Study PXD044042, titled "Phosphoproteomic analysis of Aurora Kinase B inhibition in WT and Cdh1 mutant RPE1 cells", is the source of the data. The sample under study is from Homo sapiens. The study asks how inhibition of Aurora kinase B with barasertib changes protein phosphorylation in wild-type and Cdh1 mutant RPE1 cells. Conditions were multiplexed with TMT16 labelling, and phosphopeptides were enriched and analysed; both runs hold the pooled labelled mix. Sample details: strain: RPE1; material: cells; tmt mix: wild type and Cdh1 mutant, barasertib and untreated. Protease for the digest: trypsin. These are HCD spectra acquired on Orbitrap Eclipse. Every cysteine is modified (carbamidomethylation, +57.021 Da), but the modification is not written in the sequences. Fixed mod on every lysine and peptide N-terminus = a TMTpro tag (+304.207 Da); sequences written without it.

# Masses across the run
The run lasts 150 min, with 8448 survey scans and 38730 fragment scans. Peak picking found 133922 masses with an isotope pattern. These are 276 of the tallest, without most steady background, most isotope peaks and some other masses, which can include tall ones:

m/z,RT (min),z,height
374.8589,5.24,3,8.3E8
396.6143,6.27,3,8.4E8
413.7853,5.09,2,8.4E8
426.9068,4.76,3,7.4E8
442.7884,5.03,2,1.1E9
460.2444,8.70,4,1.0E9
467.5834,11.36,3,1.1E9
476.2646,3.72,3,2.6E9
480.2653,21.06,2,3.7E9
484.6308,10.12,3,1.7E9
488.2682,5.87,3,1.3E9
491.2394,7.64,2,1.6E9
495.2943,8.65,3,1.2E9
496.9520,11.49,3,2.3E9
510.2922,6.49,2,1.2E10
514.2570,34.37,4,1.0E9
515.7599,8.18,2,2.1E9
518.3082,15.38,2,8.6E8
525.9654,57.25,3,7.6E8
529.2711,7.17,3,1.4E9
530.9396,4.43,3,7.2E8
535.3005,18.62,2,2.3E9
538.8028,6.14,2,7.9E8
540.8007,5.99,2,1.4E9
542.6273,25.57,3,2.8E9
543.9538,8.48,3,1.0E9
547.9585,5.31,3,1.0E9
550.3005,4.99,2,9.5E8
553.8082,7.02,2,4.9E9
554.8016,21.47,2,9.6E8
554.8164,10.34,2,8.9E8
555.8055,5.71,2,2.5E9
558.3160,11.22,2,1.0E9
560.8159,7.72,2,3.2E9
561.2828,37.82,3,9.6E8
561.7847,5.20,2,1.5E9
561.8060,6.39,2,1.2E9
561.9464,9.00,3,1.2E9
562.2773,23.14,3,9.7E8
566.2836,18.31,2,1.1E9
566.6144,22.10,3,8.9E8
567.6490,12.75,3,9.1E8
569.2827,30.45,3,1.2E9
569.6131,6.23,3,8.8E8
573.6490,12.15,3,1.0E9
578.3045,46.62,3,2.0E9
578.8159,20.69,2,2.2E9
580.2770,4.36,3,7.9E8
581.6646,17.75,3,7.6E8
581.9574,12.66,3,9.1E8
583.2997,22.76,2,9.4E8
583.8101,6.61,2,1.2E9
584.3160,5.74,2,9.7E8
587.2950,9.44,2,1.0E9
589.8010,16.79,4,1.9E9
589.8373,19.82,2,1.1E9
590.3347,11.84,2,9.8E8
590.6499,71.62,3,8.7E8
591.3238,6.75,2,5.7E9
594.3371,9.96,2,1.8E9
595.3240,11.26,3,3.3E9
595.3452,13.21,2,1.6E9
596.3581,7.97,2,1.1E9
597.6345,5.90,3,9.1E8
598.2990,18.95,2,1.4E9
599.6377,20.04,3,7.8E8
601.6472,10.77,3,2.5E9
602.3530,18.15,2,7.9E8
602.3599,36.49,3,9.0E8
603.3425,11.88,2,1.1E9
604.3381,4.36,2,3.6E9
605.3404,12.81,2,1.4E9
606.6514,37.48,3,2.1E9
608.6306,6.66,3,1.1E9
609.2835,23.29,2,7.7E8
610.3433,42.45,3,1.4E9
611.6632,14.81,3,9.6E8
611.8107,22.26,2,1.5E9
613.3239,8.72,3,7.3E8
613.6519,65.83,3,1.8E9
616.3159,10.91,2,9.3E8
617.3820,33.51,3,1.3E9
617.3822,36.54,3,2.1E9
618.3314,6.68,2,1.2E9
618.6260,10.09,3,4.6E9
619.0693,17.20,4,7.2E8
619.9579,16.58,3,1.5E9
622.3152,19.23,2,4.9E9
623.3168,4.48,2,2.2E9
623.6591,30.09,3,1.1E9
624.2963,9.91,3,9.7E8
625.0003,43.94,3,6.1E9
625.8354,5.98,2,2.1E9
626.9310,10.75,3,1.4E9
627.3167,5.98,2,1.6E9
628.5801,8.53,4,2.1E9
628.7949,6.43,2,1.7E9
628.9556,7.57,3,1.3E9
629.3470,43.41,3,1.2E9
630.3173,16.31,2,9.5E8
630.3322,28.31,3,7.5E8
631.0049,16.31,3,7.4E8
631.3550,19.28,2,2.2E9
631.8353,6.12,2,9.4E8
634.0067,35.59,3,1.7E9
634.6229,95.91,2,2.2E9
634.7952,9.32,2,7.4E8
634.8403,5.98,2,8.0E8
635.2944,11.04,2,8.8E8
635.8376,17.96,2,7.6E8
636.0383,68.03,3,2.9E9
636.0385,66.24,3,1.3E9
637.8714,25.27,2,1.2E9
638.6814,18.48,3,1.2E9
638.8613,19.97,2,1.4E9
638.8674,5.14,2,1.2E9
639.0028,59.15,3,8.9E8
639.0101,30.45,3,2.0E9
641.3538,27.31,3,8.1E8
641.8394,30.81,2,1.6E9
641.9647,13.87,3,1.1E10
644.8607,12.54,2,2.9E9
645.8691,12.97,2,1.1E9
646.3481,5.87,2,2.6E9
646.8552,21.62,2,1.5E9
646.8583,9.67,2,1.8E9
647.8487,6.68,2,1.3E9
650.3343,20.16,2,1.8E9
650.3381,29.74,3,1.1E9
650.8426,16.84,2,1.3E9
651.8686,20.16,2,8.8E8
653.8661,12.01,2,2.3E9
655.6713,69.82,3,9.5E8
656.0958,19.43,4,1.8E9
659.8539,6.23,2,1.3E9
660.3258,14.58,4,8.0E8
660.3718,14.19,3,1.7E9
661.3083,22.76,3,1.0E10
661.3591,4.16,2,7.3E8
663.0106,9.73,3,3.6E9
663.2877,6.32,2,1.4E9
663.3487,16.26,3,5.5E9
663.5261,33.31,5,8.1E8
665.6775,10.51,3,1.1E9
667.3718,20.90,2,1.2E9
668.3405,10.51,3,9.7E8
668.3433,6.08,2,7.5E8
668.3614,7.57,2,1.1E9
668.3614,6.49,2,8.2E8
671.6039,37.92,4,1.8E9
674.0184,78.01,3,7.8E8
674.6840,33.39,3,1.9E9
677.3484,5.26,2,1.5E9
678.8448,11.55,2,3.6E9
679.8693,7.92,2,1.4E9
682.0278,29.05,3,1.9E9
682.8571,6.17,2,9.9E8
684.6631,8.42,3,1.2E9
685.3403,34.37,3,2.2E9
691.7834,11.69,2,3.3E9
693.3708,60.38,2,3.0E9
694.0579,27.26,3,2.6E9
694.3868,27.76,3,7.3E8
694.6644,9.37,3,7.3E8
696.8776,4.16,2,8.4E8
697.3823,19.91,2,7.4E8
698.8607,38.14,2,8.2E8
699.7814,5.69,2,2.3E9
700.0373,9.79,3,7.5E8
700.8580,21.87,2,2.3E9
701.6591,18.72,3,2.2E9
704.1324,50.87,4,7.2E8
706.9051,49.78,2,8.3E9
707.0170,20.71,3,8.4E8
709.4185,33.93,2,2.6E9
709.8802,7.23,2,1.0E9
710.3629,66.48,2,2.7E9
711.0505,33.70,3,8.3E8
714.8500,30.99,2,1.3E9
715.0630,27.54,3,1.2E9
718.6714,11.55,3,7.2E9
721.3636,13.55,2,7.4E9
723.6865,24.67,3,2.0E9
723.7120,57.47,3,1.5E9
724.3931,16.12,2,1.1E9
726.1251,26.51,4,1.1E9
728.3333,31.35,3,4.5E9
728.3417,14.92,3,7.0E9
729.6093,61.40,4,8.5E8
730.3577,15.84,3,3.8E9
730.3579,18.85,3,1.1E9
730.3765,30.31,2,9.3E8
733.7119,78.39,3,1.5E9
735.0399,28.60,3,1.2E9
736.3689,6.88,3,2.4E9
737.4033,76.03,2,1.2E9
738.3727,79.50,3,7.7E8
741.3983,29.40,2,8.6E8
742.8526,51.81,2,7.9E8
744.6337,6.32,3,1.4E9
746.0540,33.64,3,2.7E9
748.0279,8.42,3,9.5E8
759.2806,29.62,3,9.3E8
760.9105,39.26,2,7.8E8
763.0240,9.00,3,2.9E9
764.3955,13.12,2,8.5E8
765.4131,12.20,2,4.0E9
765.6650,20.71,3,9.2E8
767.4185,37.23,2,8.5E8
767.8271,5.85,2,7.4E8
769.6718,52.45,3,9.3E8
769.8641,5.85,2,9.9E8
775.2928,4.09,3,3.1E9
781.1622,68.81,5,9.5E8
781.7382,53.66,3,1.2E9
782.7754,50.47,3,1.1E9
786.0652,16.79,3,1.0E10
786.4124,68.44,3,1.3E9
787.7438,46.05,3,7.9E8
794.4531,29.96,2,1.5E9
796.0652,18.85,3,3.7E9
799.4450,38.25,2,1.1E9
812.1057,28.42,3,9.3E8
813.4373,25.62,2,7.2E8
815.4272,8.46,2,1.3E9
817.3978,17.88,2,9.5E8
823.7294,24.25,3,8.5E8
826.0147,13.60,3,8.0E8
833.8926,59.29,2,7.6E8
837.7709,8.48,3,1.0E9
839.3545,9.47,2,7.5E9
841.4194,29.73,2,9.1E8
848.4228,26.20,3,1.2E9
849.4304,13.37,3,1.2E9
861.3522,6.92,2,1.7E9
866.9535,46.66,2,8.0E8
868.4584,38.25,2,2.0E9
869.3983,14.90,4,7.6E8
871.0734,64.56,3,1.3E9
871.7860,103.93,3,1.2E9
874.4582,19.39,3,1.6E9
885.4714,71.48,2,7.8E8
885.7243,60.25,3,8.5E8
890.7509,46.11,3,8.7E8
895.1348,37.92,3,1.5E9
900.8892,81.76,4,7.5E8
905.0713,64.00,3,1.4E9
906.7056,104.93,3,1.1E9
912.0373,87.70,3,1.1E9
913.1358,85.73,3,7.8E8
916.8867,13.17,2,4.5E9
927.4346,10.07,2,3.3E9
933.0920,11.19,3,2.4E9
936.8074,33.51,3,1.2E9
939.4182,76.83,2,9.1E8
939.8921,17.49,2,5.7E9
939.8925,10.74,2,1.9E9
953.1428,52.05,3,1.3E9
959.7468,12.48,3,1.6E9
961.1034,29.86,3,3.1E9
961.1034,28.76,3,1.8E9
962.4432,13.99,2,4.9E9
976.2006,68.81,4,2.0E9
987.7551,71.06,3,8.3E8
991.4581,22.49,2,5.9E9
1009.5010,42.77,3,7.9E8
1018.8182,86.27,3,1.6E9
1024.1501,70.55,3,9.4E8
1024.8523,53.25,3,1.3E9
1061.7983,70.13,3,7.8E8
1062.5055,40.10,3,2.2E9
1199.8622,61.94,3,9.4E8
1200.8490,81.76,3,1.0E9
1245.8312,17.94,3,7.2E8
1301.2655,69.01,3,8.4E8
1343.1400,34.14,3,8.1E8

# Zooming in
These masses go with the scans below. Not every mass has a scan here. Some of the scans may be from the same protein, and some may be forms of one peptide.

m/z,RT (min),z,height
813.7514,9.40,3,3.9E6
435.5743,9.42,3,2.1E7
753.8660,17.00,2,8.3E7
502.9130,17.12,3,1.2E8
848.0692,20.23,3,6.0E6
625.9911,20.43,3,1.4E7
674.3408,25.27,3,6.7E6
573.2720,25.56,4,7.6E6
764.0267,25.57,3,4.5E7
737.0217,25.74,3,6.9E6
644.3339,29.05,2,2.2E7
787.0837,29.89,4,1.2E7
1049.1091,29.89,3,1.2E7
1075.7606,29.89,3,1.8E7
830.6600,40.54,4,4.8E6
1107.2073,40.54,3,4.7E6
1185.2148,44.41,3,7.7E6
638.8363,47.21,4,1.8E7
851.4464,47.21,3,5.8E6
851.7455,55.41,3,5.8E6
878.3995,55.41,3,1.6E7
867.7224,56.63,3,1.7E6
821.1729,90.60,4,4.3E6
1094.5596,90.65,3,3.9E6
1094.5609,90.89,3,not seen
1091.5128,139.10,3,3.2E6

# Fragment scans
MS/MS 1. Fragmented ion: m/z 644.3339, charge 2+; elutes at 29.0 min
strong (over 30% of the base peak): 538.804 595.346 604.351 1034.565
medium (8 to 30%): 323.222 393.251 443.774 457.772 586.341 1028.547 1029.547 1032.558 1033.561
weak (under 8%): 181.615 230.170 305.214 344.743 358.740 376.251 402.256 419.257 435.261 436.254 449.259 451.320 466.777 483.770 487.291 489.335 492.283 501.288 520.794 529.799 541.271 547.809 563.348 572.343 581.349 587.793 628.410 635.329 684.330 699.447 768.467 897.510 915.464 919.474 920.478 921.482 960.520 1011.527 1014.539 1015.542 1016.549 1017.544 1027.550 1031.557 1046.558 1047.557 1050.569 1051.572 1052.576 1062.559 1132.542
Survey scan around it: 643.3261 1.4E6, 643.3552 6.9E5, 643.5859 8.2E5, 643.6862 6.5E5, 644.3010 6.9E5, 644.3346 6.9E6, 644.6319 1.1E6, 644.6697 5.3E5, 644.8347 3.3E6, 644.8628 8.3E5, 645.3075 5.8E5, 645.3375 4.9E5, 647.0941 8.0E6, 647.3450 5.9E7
Interpreted peaks: 305.214 [intact tag]; 358.740 [b4 2+]; 376.251 [b1]; 393.251 [b5-H3PO4 2+]; 457.772 [b6-H3PO4 2+]; 489.335 [b2]; 501.288 [b7-H3PO4 2+]; 529.799 [b8-H3PO4 2+]; 541.271 [b7-H2O 2+]; 595.346 [p-H3PO4 2+]; 628.410 [b3-NH3]; 635.329 [p-H2O 2+]; 699.447 [b4-NH3]
Proposed peptides:
  ALRAS[Phospho]ESGI - 0.65
  ALRASES[Phospho]GI - 0.30
The doubt is over which residue is modified.
From: Adhesion G protein-coupled receptor E5 (ADGRE5, P48960)

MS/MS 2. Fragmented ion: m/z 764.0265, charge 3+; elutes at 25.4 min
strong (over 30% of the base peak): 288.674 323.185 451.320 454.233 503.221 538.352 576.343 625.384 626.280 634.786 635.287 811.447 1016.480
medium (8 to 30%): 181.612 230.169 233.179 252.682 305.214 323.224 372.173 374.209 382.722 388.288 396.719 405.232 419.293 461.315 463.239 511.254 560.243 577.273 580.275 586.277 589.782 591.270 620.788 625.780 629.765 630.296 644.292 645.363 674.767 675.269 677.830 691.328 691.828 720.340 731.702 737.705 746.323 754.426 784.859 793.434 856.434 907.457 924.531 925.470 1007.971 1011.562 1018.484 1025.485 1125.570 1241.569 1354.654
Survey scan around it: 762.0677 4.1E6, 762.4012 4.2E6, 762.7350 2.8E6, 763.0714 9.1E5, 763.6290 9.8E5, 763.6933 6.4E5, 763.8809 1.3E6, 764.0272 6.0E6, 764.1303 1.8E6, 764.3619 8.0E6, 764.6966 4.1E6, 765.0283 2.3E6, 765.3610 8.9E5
Interpreted peaks: 288.674 [b2 2+]; 305.214 [intact tag]; 323.185 [b3-H3PO4 2+]; 372.173 [b3 2+]; 396.719 [b4-H3PO4 2+]; 451.320 [y1]; 454.233 [b5-H3PO4 2+]; 461.315 [b1]; 503.221 [b5 2+]; 511.254 [b6-H3PO4 2+]; 538.352 [y2]; 560.243 [b6 2+]; 576.343 [b2]; 591.270 [b7-H3PO4 2+]; 625.384 [y3]; 634.786 [b8-H3PO4 2+]; 635.287 [b8-H3PO4 2+ iso1]; 645.363 [b3-H3PO4]; 674.767 [b8-H2O 2+]; 675.269 [b8-H2O 2+ iso1]; 691.328 [b9-H3PO4 2+]; 691.828 [y10-H2O 2+]; 754.426 [y4]; 793.434 [y5-H2O]; 811.447 [y5]; 907.457 [b5-H3PO4]; 924.531 [y6]; 1011.562 [y7]
Proposed peptides:
  RDS[Phospho]FDNCSLGESSK - 0.99
From: Telomere-associated protein RIF1 (RIF1, Q5UIP0)

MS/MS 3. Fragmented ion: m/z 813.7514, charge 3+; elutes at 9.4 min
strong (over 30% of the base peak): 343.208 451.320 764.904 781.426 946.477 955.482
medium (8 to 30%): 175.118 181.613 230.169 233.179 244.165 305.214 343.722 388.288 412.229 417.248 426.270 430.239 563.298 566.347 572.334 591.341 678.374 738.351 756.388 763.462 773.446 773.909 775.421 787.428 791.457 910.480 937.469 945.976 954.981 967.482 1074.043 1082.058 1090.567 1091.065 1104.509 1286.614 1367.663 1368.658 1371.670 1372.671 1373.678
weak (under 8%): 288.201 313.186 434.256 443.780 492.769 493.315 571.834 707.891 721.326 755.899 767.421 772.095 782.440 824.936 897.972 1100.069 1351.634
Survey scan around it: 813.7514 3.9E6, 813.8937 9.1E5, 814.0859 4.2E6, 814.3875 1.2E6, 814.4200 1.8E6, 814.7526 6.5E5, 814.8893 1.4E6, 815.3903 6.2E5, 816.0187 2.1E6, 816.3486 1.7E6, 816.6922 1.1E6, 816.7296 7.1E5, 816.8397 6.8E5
Interpreted peaks: 305.214 [intact tag]; 343.722 [b3-H2O 2+]; 417.248 [b4 2+]; 451.320 [y1]; 566.347 [y2]; 571.834 [b7-H2O 2+]; 910.480 [y5]; 945.976 [b14-H3PO4 2+]
Proposed peptides:
  RRSEVVESTT[Phospho]ESQDK - 0.25
  RRSEVVES[Phospho]TTESQDK - 0.20
  RRS[Phospho]EVVESTTESQDK - 0.20
  RRSEVVEST[Phospho]TESQDK - 0.20
  another sequence or form - 0.15
The doubt is over which residue is modified.
From: Telomere-associated protein RIF1 (RIF1, Q5UIP0)

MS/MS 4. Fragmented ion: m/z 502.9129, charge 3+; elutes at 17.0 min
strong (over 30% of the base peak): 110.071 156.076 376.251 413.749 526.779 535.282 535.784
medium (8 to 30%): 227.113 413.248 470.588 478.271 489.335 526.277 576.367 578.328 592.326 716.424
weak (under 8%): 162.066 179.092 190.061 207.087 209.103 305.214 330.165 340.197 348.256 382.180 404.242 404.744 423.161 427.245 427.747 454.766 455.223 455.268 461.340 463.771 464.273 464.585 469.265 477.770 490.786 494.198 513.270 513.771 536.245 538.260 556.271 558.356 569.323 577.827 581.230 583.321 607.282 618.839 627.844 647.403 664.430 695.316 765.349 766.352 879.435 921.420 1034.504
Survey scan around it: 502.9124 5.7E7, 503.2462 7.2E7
Interpreted peaks: 110.071 [imm. H]; 156.076 [y1]; 209.103 [y2-H2O]; 227.113 [y2]; 305.214 [intact tag]; 330.165 [int(TDL)]; 340.197 [y3]; 348.256 [a1]; 376.251 [b1]; 427.245 [b6-H3PO4 2+]; 455.223 [y4]; 461.340 [a2]; 477.770 [b7-H3PO4 2+]; 489.335 [b2]; 535.282 [b8-H3PO4 2+]; 538.260 [y5-H2O]; 556.271 [y5]; 558.356 [b3-H2O]; 576.367 [b3]; 647.403 [b4]; 716.424 [b5-H3PO4]; 1034.504 [b7-H2O]
Proposed peptides:
  ALSAS[Phospho]HTDLAH - 0.99
From: Isoform N of Kinesin light chain 1 (KLC1, Q07866-6) (or a close relative)

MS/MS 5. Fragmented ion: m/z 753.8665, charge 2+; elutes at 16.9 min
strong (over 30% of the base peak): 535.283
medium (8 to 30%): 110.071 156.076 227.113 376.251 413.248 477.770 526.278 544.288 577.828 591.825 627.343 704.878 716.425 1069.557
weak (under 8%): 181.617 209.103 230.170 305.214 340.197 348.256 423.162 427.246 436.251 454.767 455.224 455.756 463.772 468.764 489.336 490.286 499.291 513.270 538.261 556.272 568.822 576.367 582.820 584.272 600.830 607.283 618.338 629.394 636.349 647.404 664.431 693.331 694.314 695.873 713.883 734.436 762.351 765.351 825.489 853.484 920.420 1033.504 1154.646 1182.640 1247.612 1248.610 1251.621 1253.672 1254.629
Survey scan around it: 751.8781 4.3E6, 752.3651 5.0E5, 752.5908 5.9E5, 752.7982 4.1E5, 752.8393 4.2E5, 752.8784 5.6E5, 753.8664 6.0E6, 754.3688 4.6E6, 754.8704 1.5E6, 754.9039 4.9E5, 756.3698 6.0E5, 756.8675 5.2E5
The same neutral mass as scan 4, at another charge and at about the same time. Shared peaks include scan 4's b2, b3, b4, y1, y2, y3, y4 and y5.
Interpreted peaks: 110.071 [imm. H]; 156.076 [y1]; 209.103 [y2-H2O]; 227.113 [y2]; 305.214 [intact tag]; 340.197 [y3]; 348.256 [a1]; 376.251 [b1]; 427.246 [b6-H3PO4 2+]; 455.224 [y4]; 477.770 [b7-H3PO4 2+]; 489.336 [b2]; 535.283 [b8-H3PO4 2+]; 538.261 [y5-H2O]; 556.272 [y5]; 576.367 [b3]; 584.272 [b8 2+]; 591.825 [b9-H3PO4 2+]; 627.343 [b10-H3PO4 2+]; 629.394 [b4-H2O]; 647.404 [b4]; 693.331 [y6]; 704.878 [p-H3PO4 2+]; 716.425 [b5-H3PO4]; 762.351 [y7-H3PO4]; 853.484 [b6-H3PO4]; 920.420 [y9-H3PO4]; 1033.504 [y10-H3PO4]; 1069.557 [b8-H3PO4]; 1182.640 [b9-H3PO4]; 1253.672 [b10-H3PO4]
Proposed peptides:
  ALSAS[Phospho]HTDLAH - 0.95
From: Isoform N of Kinesin light chain 1 (KLC1, Q07866-6) (or a close relative)

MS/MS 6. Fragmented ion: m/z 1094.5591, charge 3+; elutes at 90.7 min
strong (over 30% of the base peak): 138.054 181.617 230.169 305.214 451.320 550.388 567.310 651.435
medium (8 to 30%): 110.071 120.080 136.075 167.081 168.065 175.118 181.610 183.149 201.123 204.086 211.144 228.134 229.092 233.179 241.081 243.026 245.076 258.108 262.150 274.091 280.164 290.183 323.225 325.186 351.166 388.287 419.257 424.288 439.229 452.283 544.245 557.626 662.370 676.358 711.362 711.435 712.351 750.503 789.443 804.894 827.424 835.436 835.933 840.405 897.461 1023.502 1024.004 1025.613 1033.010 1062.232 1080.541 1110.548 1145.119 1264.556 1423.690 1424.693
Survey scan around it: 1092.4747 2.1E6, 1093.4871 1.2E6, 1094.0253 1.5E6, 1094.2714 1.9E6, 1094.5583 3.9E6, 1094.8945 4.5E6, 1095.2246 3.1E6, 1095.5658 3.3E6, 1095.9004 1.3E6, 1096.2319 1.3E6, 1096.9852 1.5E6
Interpreted peaks: 120.080 [imm. F]; 305.214 [intact tag]; 325.186 [int(PLN)]; 424.288 [a1]; 439.229 [int(PLNN)]; 451.320 [y1]; 452.283 [b1]; 550.388 [y2]; 567.310 [b2]; 651.435 [y3]; 711.362 [b4]; 712.351 [b10-H3PO4 2+]; 750.503 [y4]; 840.405 [b5]; 1023.502 [b16-H3PO4 2+]; 1024.004 [b16-H3PO4 2+ iso1]; 1025.613 [y7]; 1110.548 [b7]; 1423.690 [b10-H3PO4]; 1424.693 [b10-H3PO4 iso1]
Proposed peptides:
  FDGSENRPFS[Phospho]PSPLNNISSTVTVK - 0.95
From: Telomere-associated protein RIF1 (RIF1, Q5UIP0)

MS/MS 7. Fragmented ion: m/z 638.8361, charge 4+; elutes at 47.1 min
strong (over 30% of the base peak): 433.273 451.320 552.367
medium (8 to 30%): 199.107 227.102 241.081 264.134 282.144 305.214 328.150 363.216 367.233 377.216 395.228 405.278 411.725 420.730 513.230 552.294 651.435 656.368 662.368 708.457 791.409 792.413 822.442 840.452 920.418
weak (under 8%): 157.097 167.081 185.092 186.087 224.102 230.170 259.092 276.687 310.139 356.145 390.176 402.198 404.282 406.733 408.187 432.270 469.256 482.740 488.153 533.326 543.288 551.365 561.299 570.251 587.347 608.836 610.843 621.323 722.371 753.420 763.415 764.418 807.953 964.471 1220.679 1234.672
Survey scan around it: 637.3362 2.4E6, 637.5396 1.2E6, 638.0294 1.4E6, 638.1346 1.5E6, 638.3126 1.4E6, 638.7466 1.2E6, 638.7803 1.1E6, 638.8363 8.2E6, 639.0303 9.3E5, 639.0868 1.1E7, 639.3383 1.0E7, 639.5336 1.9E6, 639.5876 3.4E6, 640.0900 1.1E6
Interpreted peaks: 157.097 [int(GV)]; 167.081 [int(PS-H2O)]; 185.092 [int(PS)]; 186.087 [int(GQ)]; 199.107 [int(PE-CO)]; 227.102 [int(PE)]; 264.134 [int(PSP-H2O)]; 276.687 [y2 2+]; 282.144 [int(PSP)]; 305.214 [intact tag]; 310.139 [int(PET-H2O)]; 328.150 [int(PET)]; 395.228 [int(PPSI)]; 405.278 [a1]; 433.273 [b1]; 451.320 [y1]; 513.230 [int(PETGQ)]; 552.367 [y2]; 570.251 [int(PETGQG)]; 587.347 [b3]; 610.843 [y9 2+]; 621.323 [int(PPSIPE)]; 651.435 [y3]; 656.368 [b4-H3PO4]; 708.457 [y4]; 753.420 [b5-H3PO4]; 807.953 [y13 2+]; 840.452 [b6-H3PO4]; 920.418 [b6-H2O]; 1220.679 [y9]; 1234.672 [b10-H3PO4]
Proposed peptides:
  QPGS[Phospho]PSPPSIPETGQGVTK - 0.99
From: Zinc finger protein 385A (ZNF385A, Q96PM9)

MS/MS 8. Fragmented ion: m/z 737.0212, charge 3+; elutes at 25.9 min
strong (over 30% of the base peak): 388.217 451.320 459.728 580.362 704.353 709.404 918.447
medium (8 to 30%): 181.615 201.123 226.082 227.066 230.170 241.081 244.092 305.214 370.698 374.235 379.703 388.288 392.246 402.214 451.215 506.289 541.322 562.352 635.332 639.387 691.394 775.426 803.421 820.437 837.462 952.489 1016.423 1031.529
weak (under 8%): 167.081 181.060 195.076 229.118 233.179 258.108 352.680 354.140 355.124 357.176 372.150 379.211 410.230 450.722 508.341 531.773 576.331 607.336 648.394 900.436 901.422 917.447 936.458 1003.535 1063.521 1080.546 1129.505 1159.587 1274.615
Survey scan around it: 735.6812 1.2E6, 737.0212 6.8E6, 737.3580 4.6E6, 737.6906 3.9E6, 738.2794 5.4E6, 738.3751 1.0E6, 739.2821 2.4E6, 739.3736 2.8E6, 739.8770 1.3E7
Interpreted peaks: 201.123 [int(DI-CO)]; 226.082 [int(NE-H2O)]; 229.118 [int(DI)]; 244.092 [int(NE)]; 258.108 [int(QE)]; 305.214 [intact tag]; 357.176 [int(DIQ)]; 372.150 [int(QDQ)]; 392.246 [b1]; 410.230 [y4-H2O 2+]; 451.320 [y1]; 506.289 [b2]; 531.773 [y6-H2O 2+]; 562.352 [y2-H2O]; 580.362 [y2]; 607.336 [a3]; 635.332 [b3]; 691.394 [y3-H2O]; 709.404 [y3]; 803.421 [b5-H3PO4]; 820.437 [y4-NH3]; 837.462 [y4]; 918.447 [b6-H3PO4]; 952.489 [y5]; 1016.423 [b6]; 1031.529 [b7-H3PO4]; 1063.521 [y6-NH3]; 1080.546 [y6]; 1129.505 [b7]; 1159.587 [b8-H3PO4]; 1274.615 [b9-H3PO4]
Proposed peptides:
  SNES[Phospho]VDIQDQEEK - 0.99
From: Telomere-associated protein RIF1 (RIF1, Q5UIP0)

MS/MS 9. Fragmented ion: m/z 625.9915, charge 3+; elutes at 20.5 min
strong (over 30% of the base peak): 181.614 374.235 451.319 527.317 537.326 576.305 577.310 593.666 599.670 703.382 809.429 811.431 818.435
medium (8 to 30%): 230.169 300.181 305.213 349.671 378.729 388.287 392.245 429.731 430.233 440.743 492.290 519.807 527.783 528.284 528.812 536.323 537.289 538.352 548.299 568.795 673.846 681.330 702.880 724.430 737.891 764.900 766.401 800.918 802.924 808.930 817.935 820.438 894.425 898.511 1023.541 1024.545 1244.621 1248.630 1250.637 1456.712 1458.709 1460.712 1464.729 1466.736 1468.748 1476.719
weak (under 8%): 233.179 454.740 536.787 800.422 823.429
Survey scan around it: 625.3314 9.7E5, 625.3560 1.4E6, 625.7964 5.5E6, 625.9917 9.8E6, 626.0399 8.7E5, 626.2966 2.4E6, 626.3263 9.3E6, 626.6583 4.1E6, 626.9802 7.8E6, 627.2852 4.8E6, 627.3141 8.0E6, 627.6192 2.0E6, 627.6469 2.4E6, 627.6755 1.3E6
Interpreted peaks: 305.213 [intact tag]; 451.319 [y1]; 454.740 [y5-H2O 2+]; 527.783 [b7-H3PO4 2+]; 528.284 [b7-H3PO4 2+ iso1]; 538.352 [y2]; 702.880 [y9 2+]; 724.430 [y3]; 1023.541 [y6]
Proposed peptides:
  S[Phospho]PQRPSDWSK - 0.90
From: Telomere-associated protein RIF1 (RIF1, Q5UIP0)

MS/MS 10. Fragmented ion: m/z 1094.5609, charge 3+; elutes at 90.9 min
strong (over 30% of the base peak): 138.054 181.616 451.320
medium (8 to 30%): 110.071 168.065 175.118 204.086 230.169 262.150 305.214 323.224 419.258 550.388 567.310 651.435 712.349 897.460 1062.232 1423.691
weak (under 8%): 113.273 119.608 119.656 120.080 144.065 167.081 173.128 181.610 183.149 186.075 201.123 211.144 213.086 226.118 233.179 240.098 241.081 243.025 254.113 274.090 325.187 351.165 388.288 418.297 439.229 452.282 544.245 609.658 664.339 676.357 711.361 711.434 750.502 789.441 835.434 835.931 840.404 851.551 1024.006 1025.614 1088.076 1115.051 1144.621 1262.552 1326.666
The same precursor as scan 6 and at about the same time. Recurring here: scan 6's b2, b4, b5, y1, y2, y3, y4 and y7.
Interpreted peaks: 120.080 [imm. F]; 305.214 [intact tag]; 325.187 [int(PLN)]; 439.229 [int(PLNN)]; 451.320 [y1]; 452.282 [b1]; 550.388 [y2]; 567.310 [b2]; 651.435 [y3]; 711.361 [b4]; 712.349 [b10-H3PO4 2+]; 750.502 [y4]; 840.404 [b5]; 851.551 [y5]; 1025.614 [y7]; 1423.691 [b10-H3PO4]
Proposed peptides:
  FDGSENRPFS[Phospho]PSPLNNISSTVTVK - 0.90
From: Telomere-associated protein RIF1 (RIF1, Q5UIP0)

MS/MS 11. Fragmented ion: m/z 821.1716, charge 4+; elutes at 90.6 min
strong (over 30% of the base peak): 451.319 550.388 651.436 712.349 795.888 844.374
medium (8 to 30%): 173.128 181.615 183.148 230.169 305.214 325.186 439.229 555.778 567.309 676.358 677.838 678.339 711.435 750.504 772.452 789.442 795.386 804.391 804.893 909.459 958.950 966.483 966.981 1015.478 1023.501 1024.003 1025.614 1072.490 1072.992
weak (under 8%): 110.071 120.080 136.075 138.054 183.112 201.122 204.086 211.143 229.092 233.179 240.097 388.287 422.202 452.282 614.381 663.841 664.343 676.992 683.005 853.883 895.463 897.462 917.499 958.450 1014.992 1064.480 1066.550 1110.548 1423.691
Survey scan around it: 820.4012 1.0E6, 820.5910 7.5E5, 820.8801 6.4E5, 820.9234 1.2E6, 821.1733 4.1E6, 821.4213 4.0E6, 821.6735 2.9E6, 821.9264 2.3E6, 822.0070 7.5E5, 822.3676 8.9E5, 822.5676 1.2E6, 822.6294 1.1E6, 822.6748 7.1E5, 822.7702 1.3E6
Same neutral mass as scan 6, in a different charge state and at about the same time. The peaks in common include that scan's b1, b2, b7, y1, y2, y3, y4 and y7.
Interpreted peaks: 120.080 [imm. F]; 173.128 [int(IS-CO)]; 183.112 [int(IS-H2O)]; 183.148 [int(PL-CO)]; 201.122 [int(IS)]; 211.143 [int(PL)]; 229.092 [int(NN)]; 305.214 [intact tag]; 325.186 [int(PLN)]; 439.229 [int(PLNN)]; 451.319 [y1]; 452.282 [b1]; 550.388 [y2]; 555.778 [b7 2+]; 567.309 [b2]; 651.436 [y3]; 677.838 [b9 2+]; 678.339 [b9 2+ iso1]; 712.349 [b10-H3PO4 2+]; 750.504 [y4]; 804.391 [b12-H3PO4 2+]; 804.893 [b12-H3PO4 2+ iso1]; 844.374 [b12-H2O 2+]; 909.459 [b14-H3PO4 2+]; 958.450 [b14 2+]; 966.483 [b15-H3PO4 2+]; 966.981 [b15-H3PO4 2+ iso1]; 1015.478 [b15 2+]; 1023.501 [b16-H3PO4 2+]; 1024.003 [b16-H3PO4 2+ iso1]; 1025.614 [y7]; 1072.490 [b16 2+]; 1072.992 [b16 2+ iso1]; 1110.548 [b7]; 1423.691 [b10-H3PO4]
Proposed peptides:
  FDGSENRPFS[Phospho]PSPLNNISSTVTVK - 0.95
From: Telomere-associated protein RIF1 (RIF1, Q5UIP0)

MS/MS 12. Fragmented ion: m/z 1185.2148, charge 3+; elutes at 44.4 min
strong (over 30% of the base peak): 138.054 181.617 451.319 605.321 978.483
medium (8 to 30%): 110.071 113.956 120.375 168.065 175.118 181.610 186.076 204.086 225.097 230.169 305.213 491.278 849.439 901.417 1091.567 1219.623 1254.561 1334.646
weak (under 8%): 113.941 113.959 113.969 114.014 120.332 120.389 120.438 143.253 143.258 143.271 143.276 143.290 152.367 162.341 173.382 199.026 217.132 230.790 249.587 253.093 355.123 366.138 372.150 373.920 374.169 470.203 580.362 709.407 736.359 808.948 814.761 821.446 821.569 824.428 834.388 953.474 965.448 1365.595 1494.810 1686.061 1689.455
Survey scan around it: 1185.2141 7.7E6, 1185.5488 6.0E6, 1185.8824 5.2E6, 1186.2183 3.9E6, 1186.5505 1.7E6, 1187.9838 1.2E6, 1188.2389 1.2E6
Interpreted peaks: 110.071 [imm. H]; 305.213 [intact tag]; 372.150 [int(QDQ)]; 374.169 [int(PFE)]; 451.319 [y1]; 491.278 [b2]; 580.362 [y2]; 605.321 [b3]; 709.407 [y3]; 736.359 [b10 2+]; 821.446 [a5]; 824.428 [y4]; 849.439 [b5]; 901.417 [b13 2+]; 953.474 [y5]; 965.448 [b14 2+]; 978.483 [b6]; 1091.567 [b7]; 1219.623 [b8]; 1254.561 [y8]; 1334.646 [b9]; 1365.595 [b21 2+]
Proposed peptides:
  GENPFEIQDHSQDQQIEGDEEDEEK - 0.99
From: DBIRD complex subunit ZNF326 (ZNF326, Q5BKZ1)

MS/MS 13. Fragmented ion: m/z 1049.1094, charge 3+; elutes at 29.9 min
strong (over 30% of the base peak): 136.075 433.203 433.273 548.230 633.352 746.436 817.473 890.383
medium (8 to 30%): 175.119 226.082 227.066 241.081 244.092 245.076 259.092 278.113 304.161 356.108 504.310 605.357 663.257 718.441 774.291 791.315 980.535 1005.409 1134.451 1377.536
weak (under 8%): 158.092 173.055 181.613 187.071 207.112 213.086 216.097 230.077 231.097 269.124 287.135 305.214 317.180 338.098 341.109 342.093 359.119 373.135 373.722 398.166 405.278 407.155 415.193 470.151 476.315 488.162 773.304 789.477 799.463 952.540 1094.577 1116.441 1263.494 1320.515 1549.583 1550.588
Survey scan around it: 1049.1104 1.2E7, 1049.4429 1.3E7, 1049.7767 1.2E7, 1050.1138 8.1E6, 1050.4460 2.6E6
Interpreted peaks: 136.075 [imm. Y]; 158.092 [y1-NH3]; 173.055 [int(DG)]; 175.119 [y1]; 187.071 [int(GE)]; 216.097 [int(NE-CO)]; 226.082 [int(NE-H2O)]; 227.066 [int(ED-H2O)]; 230.077 [int(GDG)]; 231.097 [int(EE-CO)]; 241.081 [int(EE-H2O)]; 244.092 [int(NE)]; 245.076 [int(ED)]; 259.092 [int(EE)]; 278.113 [int(YN)]; 287.135 [y2-NH3]; 304.161 [y2]; 305.214 [intact tag]; 359.119 [int(QDD)]; 373.135 [int(NEE)]; 405.278 [a1]; 407.155 [int(YNE)]; 415.193 [y3-H2O]; 433.203 [y3]; 433.273 [b1]; 476.315 [a2]; 488.162 [int(QDDE)]; 504.310 [b2]; 548.230 [y4]; 605.357 [a3]; 633.352 [b3]; 663.257 [y5]; 718.441 [a4]; 746.436 [b4]; 773.304 [y6-H2O]; 774.291 [y6-NH3]; 789.477 [a5]; 791.315 [y6]; 799.463 [b5-H2O]; 817.473 [b5]; 890.383 [y7]; 952.540 [a6]; 980.535 [b6]; 1005.409 [y8]; 1094.577 [b7]; 1116.441 [y9-H2O]; 1134.451 [y9]; 1263.494 [y10]; 1320.515 [y11]; 1377.536 [y12]; 1549.583 [y14]; 1550.588 [y14 iso1]
Proposed peptides:
  QAELAYNEEEDGDGGEEDVQDDEER - 0.99
From: Protein GOLM2 (GOLM2, Q6P4E1)

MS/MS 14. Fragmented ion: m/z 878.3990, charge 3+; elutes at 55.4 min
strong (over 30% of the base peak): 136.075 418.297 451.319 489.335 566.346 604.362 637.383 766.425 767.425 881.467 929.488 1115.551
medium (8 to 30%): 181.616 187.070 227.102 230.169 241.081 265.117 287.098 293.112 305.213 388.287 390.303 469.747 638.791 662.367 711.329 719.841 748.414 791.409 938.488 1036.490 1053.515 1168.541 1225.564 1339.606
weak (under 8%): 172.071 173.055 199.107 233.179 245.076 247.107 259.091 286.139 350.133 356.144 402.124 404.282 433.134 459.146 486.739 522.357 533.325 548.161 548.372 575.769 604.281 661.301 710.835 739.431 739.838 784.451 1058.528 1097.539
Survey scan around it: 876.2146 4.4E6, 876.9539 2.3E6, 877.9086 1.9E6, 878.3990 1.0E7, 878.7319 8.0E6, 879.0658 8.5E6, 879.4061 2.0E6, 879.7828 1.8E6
Interpreted peaks: 136.075 [imm. Y]; 172.071 [int(NG)]; 173.055 [int(GD)]; 187.070 [int(AD)]; 286.139 [int(VGE)]; 287.098 [int(NGD)]; 305.213 [intact tag]; 350.133 [int(ADY)]; 390.303 [a1]; 402.124 [int(NGDD)]; 418.297 [b1]; 451.319 [y1]; 489.335 [b2]; 566.346 [y2]; 604.362 [b3]; 637.383 [y3]; 638.791 [y8-H2O 2+]; 739.431 [a4]; 748.414 [y4-H2O]; 766.425 [y4]; 767.425 [b4]; 881.467 [b5]; 938.488 [b6]; 1036.490 [b7-NH3]; 1053.515 [b7]; 1168.541 [b8]; 1225.564 [b9]; 1339.606 [b10]
Proposed peptides:
  LADYNGDDGNVGEY[Phospho]EADK - 0.99
From: Protein GOLM2 (GOLM2, Q6P4E1)

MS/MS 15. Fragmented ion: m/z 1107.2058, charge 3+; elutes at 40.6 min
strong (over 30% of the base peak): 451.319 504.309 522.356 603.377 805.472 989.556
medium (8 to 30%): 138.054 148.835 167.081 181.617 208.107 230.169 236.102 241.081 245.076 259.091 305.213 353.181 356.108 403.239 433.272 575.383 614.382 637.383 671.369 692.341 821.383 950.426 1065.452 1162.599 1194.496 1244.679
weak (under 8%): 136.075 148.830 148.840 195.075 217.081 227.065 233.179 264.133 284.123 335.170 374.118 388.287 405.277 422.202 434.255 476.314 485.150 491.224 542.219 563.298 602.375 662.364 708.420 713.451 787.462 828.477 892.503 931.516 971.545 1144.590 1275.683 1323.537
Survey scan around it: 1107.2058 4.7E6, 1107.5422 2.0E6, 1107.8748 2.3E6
Interpreted peaks: 284.123 [int(PAD)]; 305.213 [intact tag]; 353.181 [int(PPGT)]; 403.239 [y5 2+]; 405.277 [a1]; 433.272 [b1]; 451.319 [y1]; 476.314 [a2]; 504.309 [b2]; 522.356 [y2]; 575.383 [a3]; 603.377 [b3]; 637.383 [y3]; 662.364 [y11-H2O 2+]; 671.369 [y11 2+]; 708.420 [y4]; 787.462 [b5]; 805.472 [y5]; 892.503 [y6]; 931.516 [b7]; 971.545 [y7-H2O]; 989.556 [y7]; 1144.590 [b10-H2O]; 1162.599 [b10]; 1244.679 [y10]; 1275.683 [b11]
Proposed peptides:
  QAVPSGSSGSLSTSSSSS[Phospho]PPGTPSPADAK - 0.30
  QAVPSGSSGSLS[Phospho]TSSSSSPPGTPSPADAK - 0.15
  QAVPSGSSGSLSTS[Phospho]SSSSPPGTPSPADAK - 0.10
  QAVPSGSSGSLSTSS[Phospho]SSSPPGTPSPADAK - 0.10
  another sequence or form - 0.35
The doubt is over which residue is modified.
From: CCAAT/enhancer-binding protein beta (CEBPB, P17676), if the peptide is right

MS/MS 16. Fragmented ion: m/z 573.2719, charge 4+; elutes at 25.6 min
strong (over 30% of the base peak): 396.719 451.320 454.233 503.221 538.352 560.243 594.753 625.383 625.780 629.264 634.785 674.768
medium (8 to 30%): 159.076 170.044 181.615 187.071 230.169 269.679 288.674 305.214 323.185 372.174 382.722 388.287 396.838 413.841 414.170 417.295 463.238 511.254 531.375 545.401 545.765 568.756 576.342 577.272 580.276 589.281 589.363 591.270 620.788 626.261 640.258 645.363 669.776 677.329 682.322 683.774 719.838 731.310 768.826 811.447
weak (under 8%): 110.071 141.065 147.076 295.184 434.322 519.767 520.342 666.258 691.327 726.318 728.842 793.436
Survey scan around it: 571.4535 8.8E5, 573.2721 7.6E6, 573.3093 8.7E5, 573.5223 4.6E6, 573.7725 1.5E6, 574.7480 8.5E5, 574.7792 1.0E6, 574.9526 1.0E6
Same neutral mass as scan 2, in a different charge state and at about the same time. Recurring here: that scan's b2 2+, b3 2+, b5 2+, b6 2+, y1, y2, y3 and y5.
Interpreted peaks: 159.076 [int(GE-CO)]; 187.071 [int(GE)]; 269.679 [y2 2+]; 288.674 [b2 2+]; 305.214 [intact tag]; 323.185 [b3-H3PO4 2+]; 372.174 [b3 2+]; 396.719 [b4-H3PO4 2+]; 451.320 [y1]; 454.233 [b5-H3PO4 2+]; 503.221 [b5 2+]; 511.254 [b6-H3PO4 2+]; 520.342 [y2-H2O]; 538.352 [y2]; 560.243 [b6 2+]; 576.342 [b2]; 591.270 [b7-H3PO4 2+]; 625.383 [y3]; 634.785 [b8-H3PO4 2+]; 640.258 [b7 2+]; 645.363 [b3-H3PO4]; 674.768 [b8-H2O 2+]; 683.774 [b8 2+]; 691.327 [b9-H3PO4 2+]; 719.838 [b10-H3PO4 2+]; 726.318 [b3-NH3]; 731.310 [b9-H2O 2+]; 768.826 [b10 2+]; 793.436 [y5-H2O]; 811.447 [y5]
Proposed peptides:
  RDS[Phospho]FDNCSLGESSK - 0.99
From: Telomere-associated protein RIF1 (RIF1, Q5UIP0)

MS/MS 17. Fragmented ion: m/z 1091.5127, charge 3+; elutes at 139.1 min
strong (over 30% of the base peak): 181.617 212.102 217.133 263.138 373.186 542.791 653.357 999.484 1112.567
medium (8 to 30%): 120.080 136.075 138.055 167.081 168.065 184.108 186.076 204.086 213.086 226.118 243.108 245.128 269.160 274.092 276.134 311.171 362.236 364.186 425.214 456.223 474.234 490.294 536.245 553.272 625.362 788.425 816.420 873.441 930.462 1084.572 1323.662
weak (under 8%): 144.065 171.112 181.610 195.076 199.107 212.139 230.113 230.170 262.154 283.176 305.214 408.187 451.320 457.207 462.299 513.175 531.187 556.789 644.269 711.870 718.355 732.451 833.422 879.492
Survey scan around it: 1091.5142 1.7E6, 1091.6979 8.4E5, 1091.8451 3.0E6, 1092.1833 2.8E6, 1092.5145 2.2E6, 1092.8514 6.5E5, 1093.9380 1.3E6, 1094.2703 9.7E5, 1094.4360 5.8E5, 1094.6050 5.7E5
Interpreted peaks: 120.080 [imm. F]; 136.075 [imm. Y]; 171.112 [int(IG)]; 184.108 [int(PN-CO)]; 199.107 [int(TP)]; 212.102 [int(PN)]; 230.113 [int(QT)]; 243.108 [int(NQ)]; 245.128 [y2-H2O]; 263.138 [y2]; 276.134 [int(FQ)]; 305.214 [intact tag]; 311.171 [int(PNV)]; 362.236 [b1]; 364.186 [y3]; 373.186 [int(PFQ)]; 425.214 [int(PNVN)]; 456.223 [int(NVNQ)]; 462.299 [a2]; 474.234 [y4-H2O]; 490.294 [b2]; 553.272 [int(PNVNQ)]; 625.362 [a3]; 653.357 [b3]; 718.355 [y6-H2O]; 788.425 [a4]; 816.420 [b4]; 873.441 [b5]; 930.462 [b6]; 999.484 [b7-H3PO4]; 1112.567 [b8-H3PO4]; 1323.662 [b10-H3PO4]
Proposed peptides:
  GQYYGGS[Phospho]LPNVNQIGSGTMDLPFQTPF - 0.90
From: CREB-regulated transcription coactivator 1 (CRTC1, Q6UUV9)

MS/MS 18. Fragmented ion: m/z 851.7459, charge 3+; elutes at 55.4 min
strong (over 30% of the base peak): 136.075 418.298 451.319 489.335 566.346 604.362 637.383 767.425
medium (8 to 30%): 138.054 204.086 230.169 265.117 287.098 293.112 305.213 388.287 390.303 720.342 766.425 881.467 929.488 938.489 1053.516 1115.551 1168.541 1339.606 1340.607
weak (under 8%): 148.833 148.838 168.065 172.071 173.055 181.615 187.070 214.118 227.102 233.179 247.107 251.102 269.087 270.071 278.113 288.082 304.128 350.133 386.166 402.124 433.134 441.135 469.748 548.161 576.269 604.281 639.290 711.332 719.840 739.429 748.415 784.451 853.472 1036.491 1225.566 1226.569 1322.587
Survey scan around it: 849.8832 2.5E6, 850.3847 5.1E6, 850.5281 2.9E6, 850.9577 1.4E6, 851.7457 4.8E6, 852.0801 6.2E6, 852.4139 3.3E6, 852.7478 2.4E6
Compared with scan 14, this peptide measures about 79.96 Da lighter. The peaks in common include that scan's b7, b8, b9, b10, y1, y2, y3 and y4.
Interpreted peaks: 136.075 [imm. Y]; 172.071 [int(NG)]; 173.055 [int(GD)]; 187.070 [int(AD)]; 214.118 [int(NV)]; 265.117 [int(EY-CO)]; 278.113 [int(YN)]; 287.098 [int(NGD)]; 288.082 [int(GDD)]; 293.112 [int(EY)]; 305.213 [intact tag]; 350.133 [int(ADY)]; 386.166 [int(DGNV)]; 390.303 [a1]; 402.124 [int(NGDD)]; 418.298 [b1]; 451.319 [y1]; 489.335 [b2]; 566.346 [y2]; 604.362 [b3]; 637.383 [y3]; 739.429 [a4]; 748.415 [y4-H2O]; 766.425 [y4]; 767.425 [b4]; 853.472 [a5]; 881.467 [b5]; 929.488 [y5]; 938.489 [b6]; 1036.491 [b7-NH3]; 1053.516 [b7]; 1115.551 [y7]; 1168.541 [b8]; 1225.566 [b9]; 1226.569 [b9 iso1]; 1322.587 [b10-NH3]; 1339.606 [b10]; 1340.607 [b10 iso1]
Proposed peptides:
  LADYNGDDGNVGEYEADK - 0.99
From: Protein GOLM2 (GOLM2, Q6P4E1)

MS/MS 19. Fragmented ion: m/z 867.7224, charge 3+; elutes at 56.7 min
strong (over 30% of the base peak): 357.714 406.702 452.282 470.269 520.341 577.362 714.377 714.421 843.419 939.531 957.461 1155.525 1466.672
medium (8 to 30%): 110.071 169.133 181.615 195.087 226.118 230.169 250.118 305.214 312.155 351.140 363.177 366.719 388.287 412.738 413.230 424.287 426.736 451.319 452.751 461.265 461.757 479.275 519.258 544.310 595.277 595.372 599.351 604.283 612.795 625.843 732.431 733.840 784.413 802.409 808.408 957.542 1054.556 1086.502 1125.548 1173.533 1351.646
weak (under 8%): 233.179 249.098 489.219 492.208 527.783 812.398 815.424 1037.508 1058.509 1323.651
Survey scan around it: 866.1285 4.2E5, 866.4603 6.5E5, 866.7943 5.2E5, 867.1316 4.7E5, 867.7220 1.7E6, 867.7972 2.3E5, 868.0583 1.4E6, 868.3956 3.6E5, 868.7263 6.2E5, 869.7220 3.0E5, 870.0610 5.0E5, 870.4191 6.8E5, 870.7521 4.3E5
Interpreted peaks: 110.071 [imm. H]; 195.087 [int(HG)]; 226.118 [int(PQ)]; 305.214 [intact tag]; 312.155 [int(PVD)]; 357.714 [y4-H3PO4 2+]; 363.177 [int(PQH)]; 406.702 [y4 2+]; 424.287 [a1]; 451.319 [y1]; 452.282 [b1]; 470.269 [y6-H3PO4 2+]; 519.258 [y6 2+]; 520.341 [y2-H3PO4]; 527.783 [y7-H3PO4 2+]; 577.362 [y3-H3PO4]; 599.351 [b2]; 625.843 [y9-H3PO4 2+]; 714.377 [b3]; 714.421 [y4-H3PO4]; 812.398 [y4]; 815.424 [a4]; 843.419 [b4]; 939.531 [y6-H3PO4]; 957.461 [b5]; 1037.508 [y6]; 1054.556 [y7-H3PO4]; 1058.509 [a6]; 1086.502 [b6]; 1155.525 [b7-H3PO4]; 1351.646 [b9-H3PO4]; 1466.672 [b10-H3PO4]
Proposed peptides:
  FFDENES[Phospho]PVDPQHGS[Phospho]K - 0.99
From: Protein GOLM2 (GOLM2, Q6P4E1)

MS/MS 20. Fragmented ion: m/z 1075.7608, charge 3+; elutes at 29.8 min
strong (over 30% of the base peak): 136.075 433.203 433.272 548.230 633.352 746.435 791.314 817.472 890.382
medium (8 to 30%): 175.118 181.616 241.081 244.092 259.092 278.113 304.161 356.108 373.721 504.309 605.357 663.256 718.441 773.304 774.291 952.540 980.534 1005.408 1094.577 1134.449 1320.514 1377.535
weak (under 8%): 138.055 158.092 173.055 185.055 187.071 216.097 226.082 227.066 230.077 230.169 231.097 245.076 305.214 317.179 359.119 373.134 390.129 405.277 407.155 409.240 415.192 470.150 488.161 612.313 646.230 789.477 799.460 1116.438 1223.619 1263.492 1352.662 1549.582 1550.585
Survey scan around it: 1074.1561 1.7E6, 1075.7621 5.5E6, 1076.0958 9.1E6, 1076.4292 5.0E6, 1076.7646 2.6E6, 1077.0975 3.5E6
Compared with scan 13, the neutral mass is about 79.95 Da heavier. Shared peaks include scan 13's y6, y7, y8, y9, y10, y11, y12 and y14.
Interpreted peaks: 136.075 [imm. Y]; 158.092 [y1-NH3]; 173.055 [int(DG)]; 175.118 [y1]; 187.071 [int(GE)]; 216.097 [int(NE-CO)]; 226.082 [int(NE-H2O)]; 227.066 [int(ED-H2O)]; 230.077 [int(GDG)]; 231.097 [int(EE-CO)]; 241.081 [int(EE-H2O)]; 244.092 [int(NE)]; 245.076 [int(ED)]; 259.092 [int(EE)]; 304.161 [y2]; 305.214 [intact tag]; 359.119 [int(QDD)]; 373.134 [int(NEE)]; 405.277 [a1]; 415.192 [y3-H2O]; 433.203 [y3]; 433.272 [b1]; 488.161 [int(QDDE)]; 504.309 [b2]; 548.230 [y4]; 605.357 [a3]; 633.352 [b3]; 646.230 [y5-NH3]; 663.256 [y5]; 718.441 [a4]; 746.435 [b4]; 773.304 [y6-H2O]; 774.291 [y6-NH3]; 789.477 [a5]; 791.314 [y6]; 799.460 [b5-H2O]; 817.472 [b5]; 890.382 [y7]; 1005.408 [y8]; 1116.438 [y9-H2O]; 1134.449 [y9]; 1263.492 [y10]; 1320.514 [y11]; 1377.535 [y12]; 1549.582 [y14]; 1550.585 [y14 iso1]
Proposed peptides:
  QAELAY[Phospho]NEEEDGDGGEEDVQDDEER - 0.99
From: Protein GOLM2 (GOLM2, Q6P4E1)

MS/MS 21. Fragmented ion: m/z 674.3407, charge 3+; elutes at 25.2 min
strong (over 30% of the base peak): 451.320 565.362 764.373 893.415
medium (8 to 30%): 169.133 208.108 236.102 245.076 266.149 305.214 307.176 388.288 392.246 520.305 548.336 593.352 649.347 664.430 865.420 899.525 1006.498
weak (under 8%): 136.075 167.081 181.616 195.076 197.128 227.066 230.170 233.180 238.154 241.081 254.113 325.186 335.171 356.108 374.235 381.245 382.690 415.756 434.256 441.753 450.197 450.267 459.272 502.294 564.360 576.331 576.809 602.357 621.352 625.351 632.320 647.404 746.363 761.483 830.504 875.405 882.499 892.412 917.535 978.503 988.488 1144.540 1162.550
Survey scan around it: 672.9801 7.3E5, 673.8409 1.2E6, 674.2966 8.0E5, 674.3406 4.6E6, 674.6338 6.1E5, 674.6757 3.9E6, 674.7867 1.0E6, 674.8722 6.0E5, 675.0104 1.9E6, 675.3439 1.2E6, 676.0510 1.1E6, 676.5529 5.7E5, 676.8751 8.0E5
Interpreted peaks: 169.133 [int(PV-CO)]; 197.128 [int(PV)]; 227.066 [int(ED-H2O)]; 245.076 [int(ED)]; 305.214 [intact tag]; 381.245 [y4 2+]; 392.246 [b1]; 415.756 [y5-H3PO4 2+]; 451.320 [y1]; 459.272 [y6-H3PO4 2+]; 502.294 [b2-H2O]; 520.305 [b2]; 548.336 [y2-NH3]; 565.362 [y2]; 621.352 [a3]; 632.320 [b3-NH3]; 647.404 [y3-NH3]; 649.347 [b3]; 664.430 [y3]; 746.363 [b4-H2O]; 761.483 [y4]; 764.373 [b4]; 830.504 [y5-H3PO4]; 865.420 [a5]; 875.405 [b5-H2O]; 893.415 [b5]; 917.535 [y6-H3PO4]; 978.503 [a6]; 988.488 [b6-H2O]; 1006.498 [b6]; 1162.550 [b8-H3PO4]
Proposed peptides:
  SQEDEISS[Phospho]PVNK - 0.98
From: Telomere-associated protein RIF1 (RIF1, Q5UIP0)

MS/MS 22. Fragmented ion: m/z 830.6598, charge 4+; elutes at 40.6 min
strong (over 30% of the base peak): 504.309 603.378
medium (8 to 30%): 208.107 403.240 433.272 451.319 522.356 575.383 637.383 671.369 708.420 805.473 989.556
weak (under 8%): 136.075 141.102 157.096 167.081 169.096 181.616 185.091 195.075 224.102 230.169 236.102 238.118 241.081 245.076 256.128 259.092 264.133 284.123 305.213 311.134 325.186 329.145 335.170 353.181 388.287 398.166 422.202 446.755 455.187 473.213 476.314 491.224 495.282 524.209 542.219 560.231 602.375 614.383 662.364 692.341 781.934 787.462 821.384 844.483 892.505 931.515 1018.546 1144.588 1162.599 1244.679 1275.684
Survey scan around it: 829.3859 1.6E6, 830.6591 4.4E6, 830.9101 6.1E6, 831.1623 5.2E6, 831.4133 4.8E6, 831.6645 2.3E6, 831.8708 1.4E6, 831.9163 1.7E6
Interpreted peaks: 141.102 [int(PA-CO)]; 157.096 [int(PS-CO)]; 167.081 [int(PS-H2O)]; 169.096 [int(PA)]; 185.091 [int(PS)]; 238.118 [int(PGT-H2O)]; 256.128 [int(PGT)]; 284.123 [int(PAD)]; 305.213 [intact tag]; 329.145 [int(PSGS)]; 353.181 [int(PPGT)]; 403.240 [y5 2+]; 433.272 [b1]; 446.755 [y6 2+]; 451.319 [y1]; 476.314 [a2]; 495.282 [y7 2+]; 504.309 [b2]; 522.356 [y2]; 575.383 [a3]; 603.378 [b3]; 637.383 [y3]; 662.364 [y11-H2O 2+]; 671.369 [y11 2+]; 708.420 [y4]; 787.462 [b5]; 805.473 [y5]; 844.483 [b6]; 892.505 [y6]; 931.515 [b7]; 989.556 [y7]; 1018.546 [b8]; 1144.588 [b10-H2O]; 1162.599 [b10]; 1244.679 [y10]; 1275.684 [b11]
Proposed peptides:
  QAVPSGSSGSLSTSSSSS[Phospho]PPGTPSPADAK - 0.35
  QAVPSGSSGSLS[Phospho]TSSSSSPPGTPSPADAK - 0.10
  QAVPSGSSGSLSTSSS[Phospho]SSPPGTPSPADAK - 0.10
  QAVPSGSSGSLSTSS[Phospho]SSSPPGTPSPADAK - 0.10
  another sequence or form - 0.35
The doubt is over which residue is modified.
From: CCAAT/enhancer-binding protein beta (CEBPB, P17676), if the peptide is right

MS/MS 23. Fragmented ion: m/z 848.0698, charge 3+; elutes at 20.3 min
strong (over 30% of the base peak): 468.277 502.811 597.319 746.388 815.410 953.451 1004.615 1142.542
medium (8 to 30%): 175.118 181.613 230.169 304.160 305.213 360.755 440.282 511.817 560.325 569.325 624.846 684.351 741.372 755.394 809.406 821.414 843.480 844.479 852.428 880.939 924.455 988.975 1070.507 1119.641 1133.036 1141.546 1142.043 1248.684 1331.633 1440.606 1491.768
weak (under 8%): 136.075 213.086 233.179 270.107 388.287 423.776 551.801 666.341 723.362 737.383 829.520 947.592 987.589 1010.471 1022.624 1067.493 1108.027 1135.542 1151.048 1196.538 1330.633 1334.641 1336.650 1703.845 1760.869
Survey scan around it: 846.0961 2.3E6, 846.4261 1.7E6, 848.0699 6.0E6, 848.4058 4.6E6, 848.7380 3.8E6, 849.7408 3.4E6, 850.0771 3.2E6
Interpreted peaks: 136.075 [imm. Y]; 175.118 [y1]; 213.086 [int(PD)]; 270.107 [int(GPD)]; 305.213 [intact tag]; 360.755 [y3 2+]; 423.776 [y5-H3PO4 2+]; 440.282 [a1]; 468.277 [b1]; 502.811 [y7-H3PO4 2+]; 551.801 [y7 2+]; 560.325 [y8-H3PO4 2+]; 569.325 [a2]; 597.319 [b2]; 624.846 [y9-H3PO4 2+]; 666.341 [b3-H2O]; 684.351 [b3]; 723.362 [b4-H2O]; 741.372 [b4]; 746.388 [y12-H3PO4 2+]; 815.410 [p-H3PO4 3+]; 852.428 [y14-H3PO4 2+]; 880.939 [y15-H3PO4 2+]; 924.455 [y16-H3PO4 2+]; 947.592 [y6-H3PO4]; 953.451 [b6]; 988.975 [y17-H3PO4 2+]; 1004.615 [y7-H3PO4]; 1010.471 [b7]; 1067.493 [b8]; 1119.641 [y8-H3PO4]; 1196.538 [b9]; 1248.684 [y9-H3PO4]; 1440.606 [b11]; 1491.768 [y12-H3PO4]; 1703.845 [y14-H3PO4]; 1760.869 [y15-H3PO4]
Proposed peptides:
  YESGPDGGEEDGTGS[Phospho]LKR - 0.90
  YESGPDGGEEDGT[Phospho]GSLKR - 0.05
The doubt is over which residue is modified.
From: Isoform N of Kinesin light chain 1 (KLC1, Q07866-6)

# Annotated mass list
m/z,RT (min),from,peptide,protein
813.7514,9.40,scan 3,RRSEVVESTT[Phospho]ESQDK (site uncertain),RIF1
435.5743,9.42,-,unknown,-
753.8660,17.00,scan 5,ALSAS[Phospho]HTDLAH,KLC1 (or a close relative)
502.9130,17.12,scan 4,ALSAS[Phospho]HTDLAH,KLC1 (or a close relative)
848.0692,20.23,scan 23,YESGPDGGEEDGTGS[Phospho]LKR (site uncertain),KLC1
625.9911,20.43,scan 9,S[Phospho]PQRPSDWSK,RIF1
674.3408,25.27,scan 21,SQEDEISS[Phospho]PVNK,RIF1
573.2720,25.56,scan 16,RDS[Phospho]FDNCSLGESSK,RIF1
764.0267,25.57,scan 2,RDS[Phospho]FDNCSLGESSK,RIF1
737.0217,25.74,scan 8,SNES[Phospho]VDIQDQEEK,RIF1
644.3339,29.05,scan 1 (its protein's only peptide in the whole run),ALRAS[Phospho]ESGI (site uncertain),ADGRE5 (rests on one peptide)
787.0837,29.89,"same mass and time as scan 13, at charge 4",QAELAYNEEEDGDGGEEDVQDDEER,GOLM2
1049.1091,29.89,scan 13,QAELAYNEEEDGDGGEEDVQDDEER,GOLM2
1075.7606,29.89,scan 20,QAELAY[Phospho]NEEEDGDGGEEDVQDDEER,GOLM2
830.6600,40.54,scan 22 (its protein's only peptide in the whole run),QAVPSGSSGSLSTSSSSS[Phospho]PPGTPSPADAK (only a guess),"CEBPB, if the peptide is right (rests on one peptide)"
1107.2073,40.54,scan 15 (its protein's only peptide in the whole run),QAVPSGSSGSLSTSSSSS[Phospho]PPGTPSPADAK (only a guess),"CEBPB, if the peptide is right (rests on one peptide)"
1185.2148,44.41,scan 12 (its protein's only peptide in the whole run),GENPFEIQDHSQDQQIEGDEEDEEK,ZNF326 (rests on one peptide)
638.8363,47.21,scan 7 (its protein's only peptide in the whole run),QPGS[Phospho]PSPPSIPETGQGVTK,ZNF385A (rests on one peptide)
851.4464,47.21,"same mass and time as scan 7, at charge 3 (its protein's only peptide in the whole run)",QPGS[Phospho]PSPPSIPETGQGVTK,ZNF385A (rests on one peptide)
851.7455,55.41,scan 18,LADYNGDDGNVGEYEADK,GOLM2
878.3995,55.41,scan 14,LADYNGDDGNVGEY[Phospho]EADK,GOLM2
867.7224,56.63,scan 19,FFDENES[Phospho]PVDPQHGS[Phospho]K,GOLM2
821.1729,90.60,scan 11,FDGSENRPFS[Phospho]PSPLNNISSTVTVK,RIF1
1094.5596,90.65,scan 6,FDGSENRPFS[Phospho]PSPLNNISSTVTVK,RIF1
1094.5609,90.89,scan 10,FDGSENRPFS[Phospho]PSPLNNISSTVTVK,RIF1
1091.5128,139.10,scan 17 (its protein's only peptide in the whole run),GQYYGGS[Phospho]LPNVNQIGSGTMDLPFQTPF,CRTC1 (rests on one peptide)

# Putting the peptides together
- Scans 2, 3, 6, 8, 9, 10, 11, 16 and 21: 6 peptides of Telomere-associated protein RIF1 (RIF1, Q5UIP0). These scans cover residues 782-791, 1227-1250, 1420-1434, 1576-1588, 1686-1699 and 2189-2200 of its 2472 residues.
- Scans 4, 5 and 23: 2 peptides of Isoform N of Kinesin light chain 1 (KLC1, Q07866-6). These scans cover residues 532-549 and 618-628 of its 628 residues. 1 of the peptides could also come from a close relative.
- Scans 13, 14, 18, 19 and 20: 3 peptides of Protein GOLM2 (GOLM2, Q6P4E1). These scans cover residues 360-418 of its 436 residues.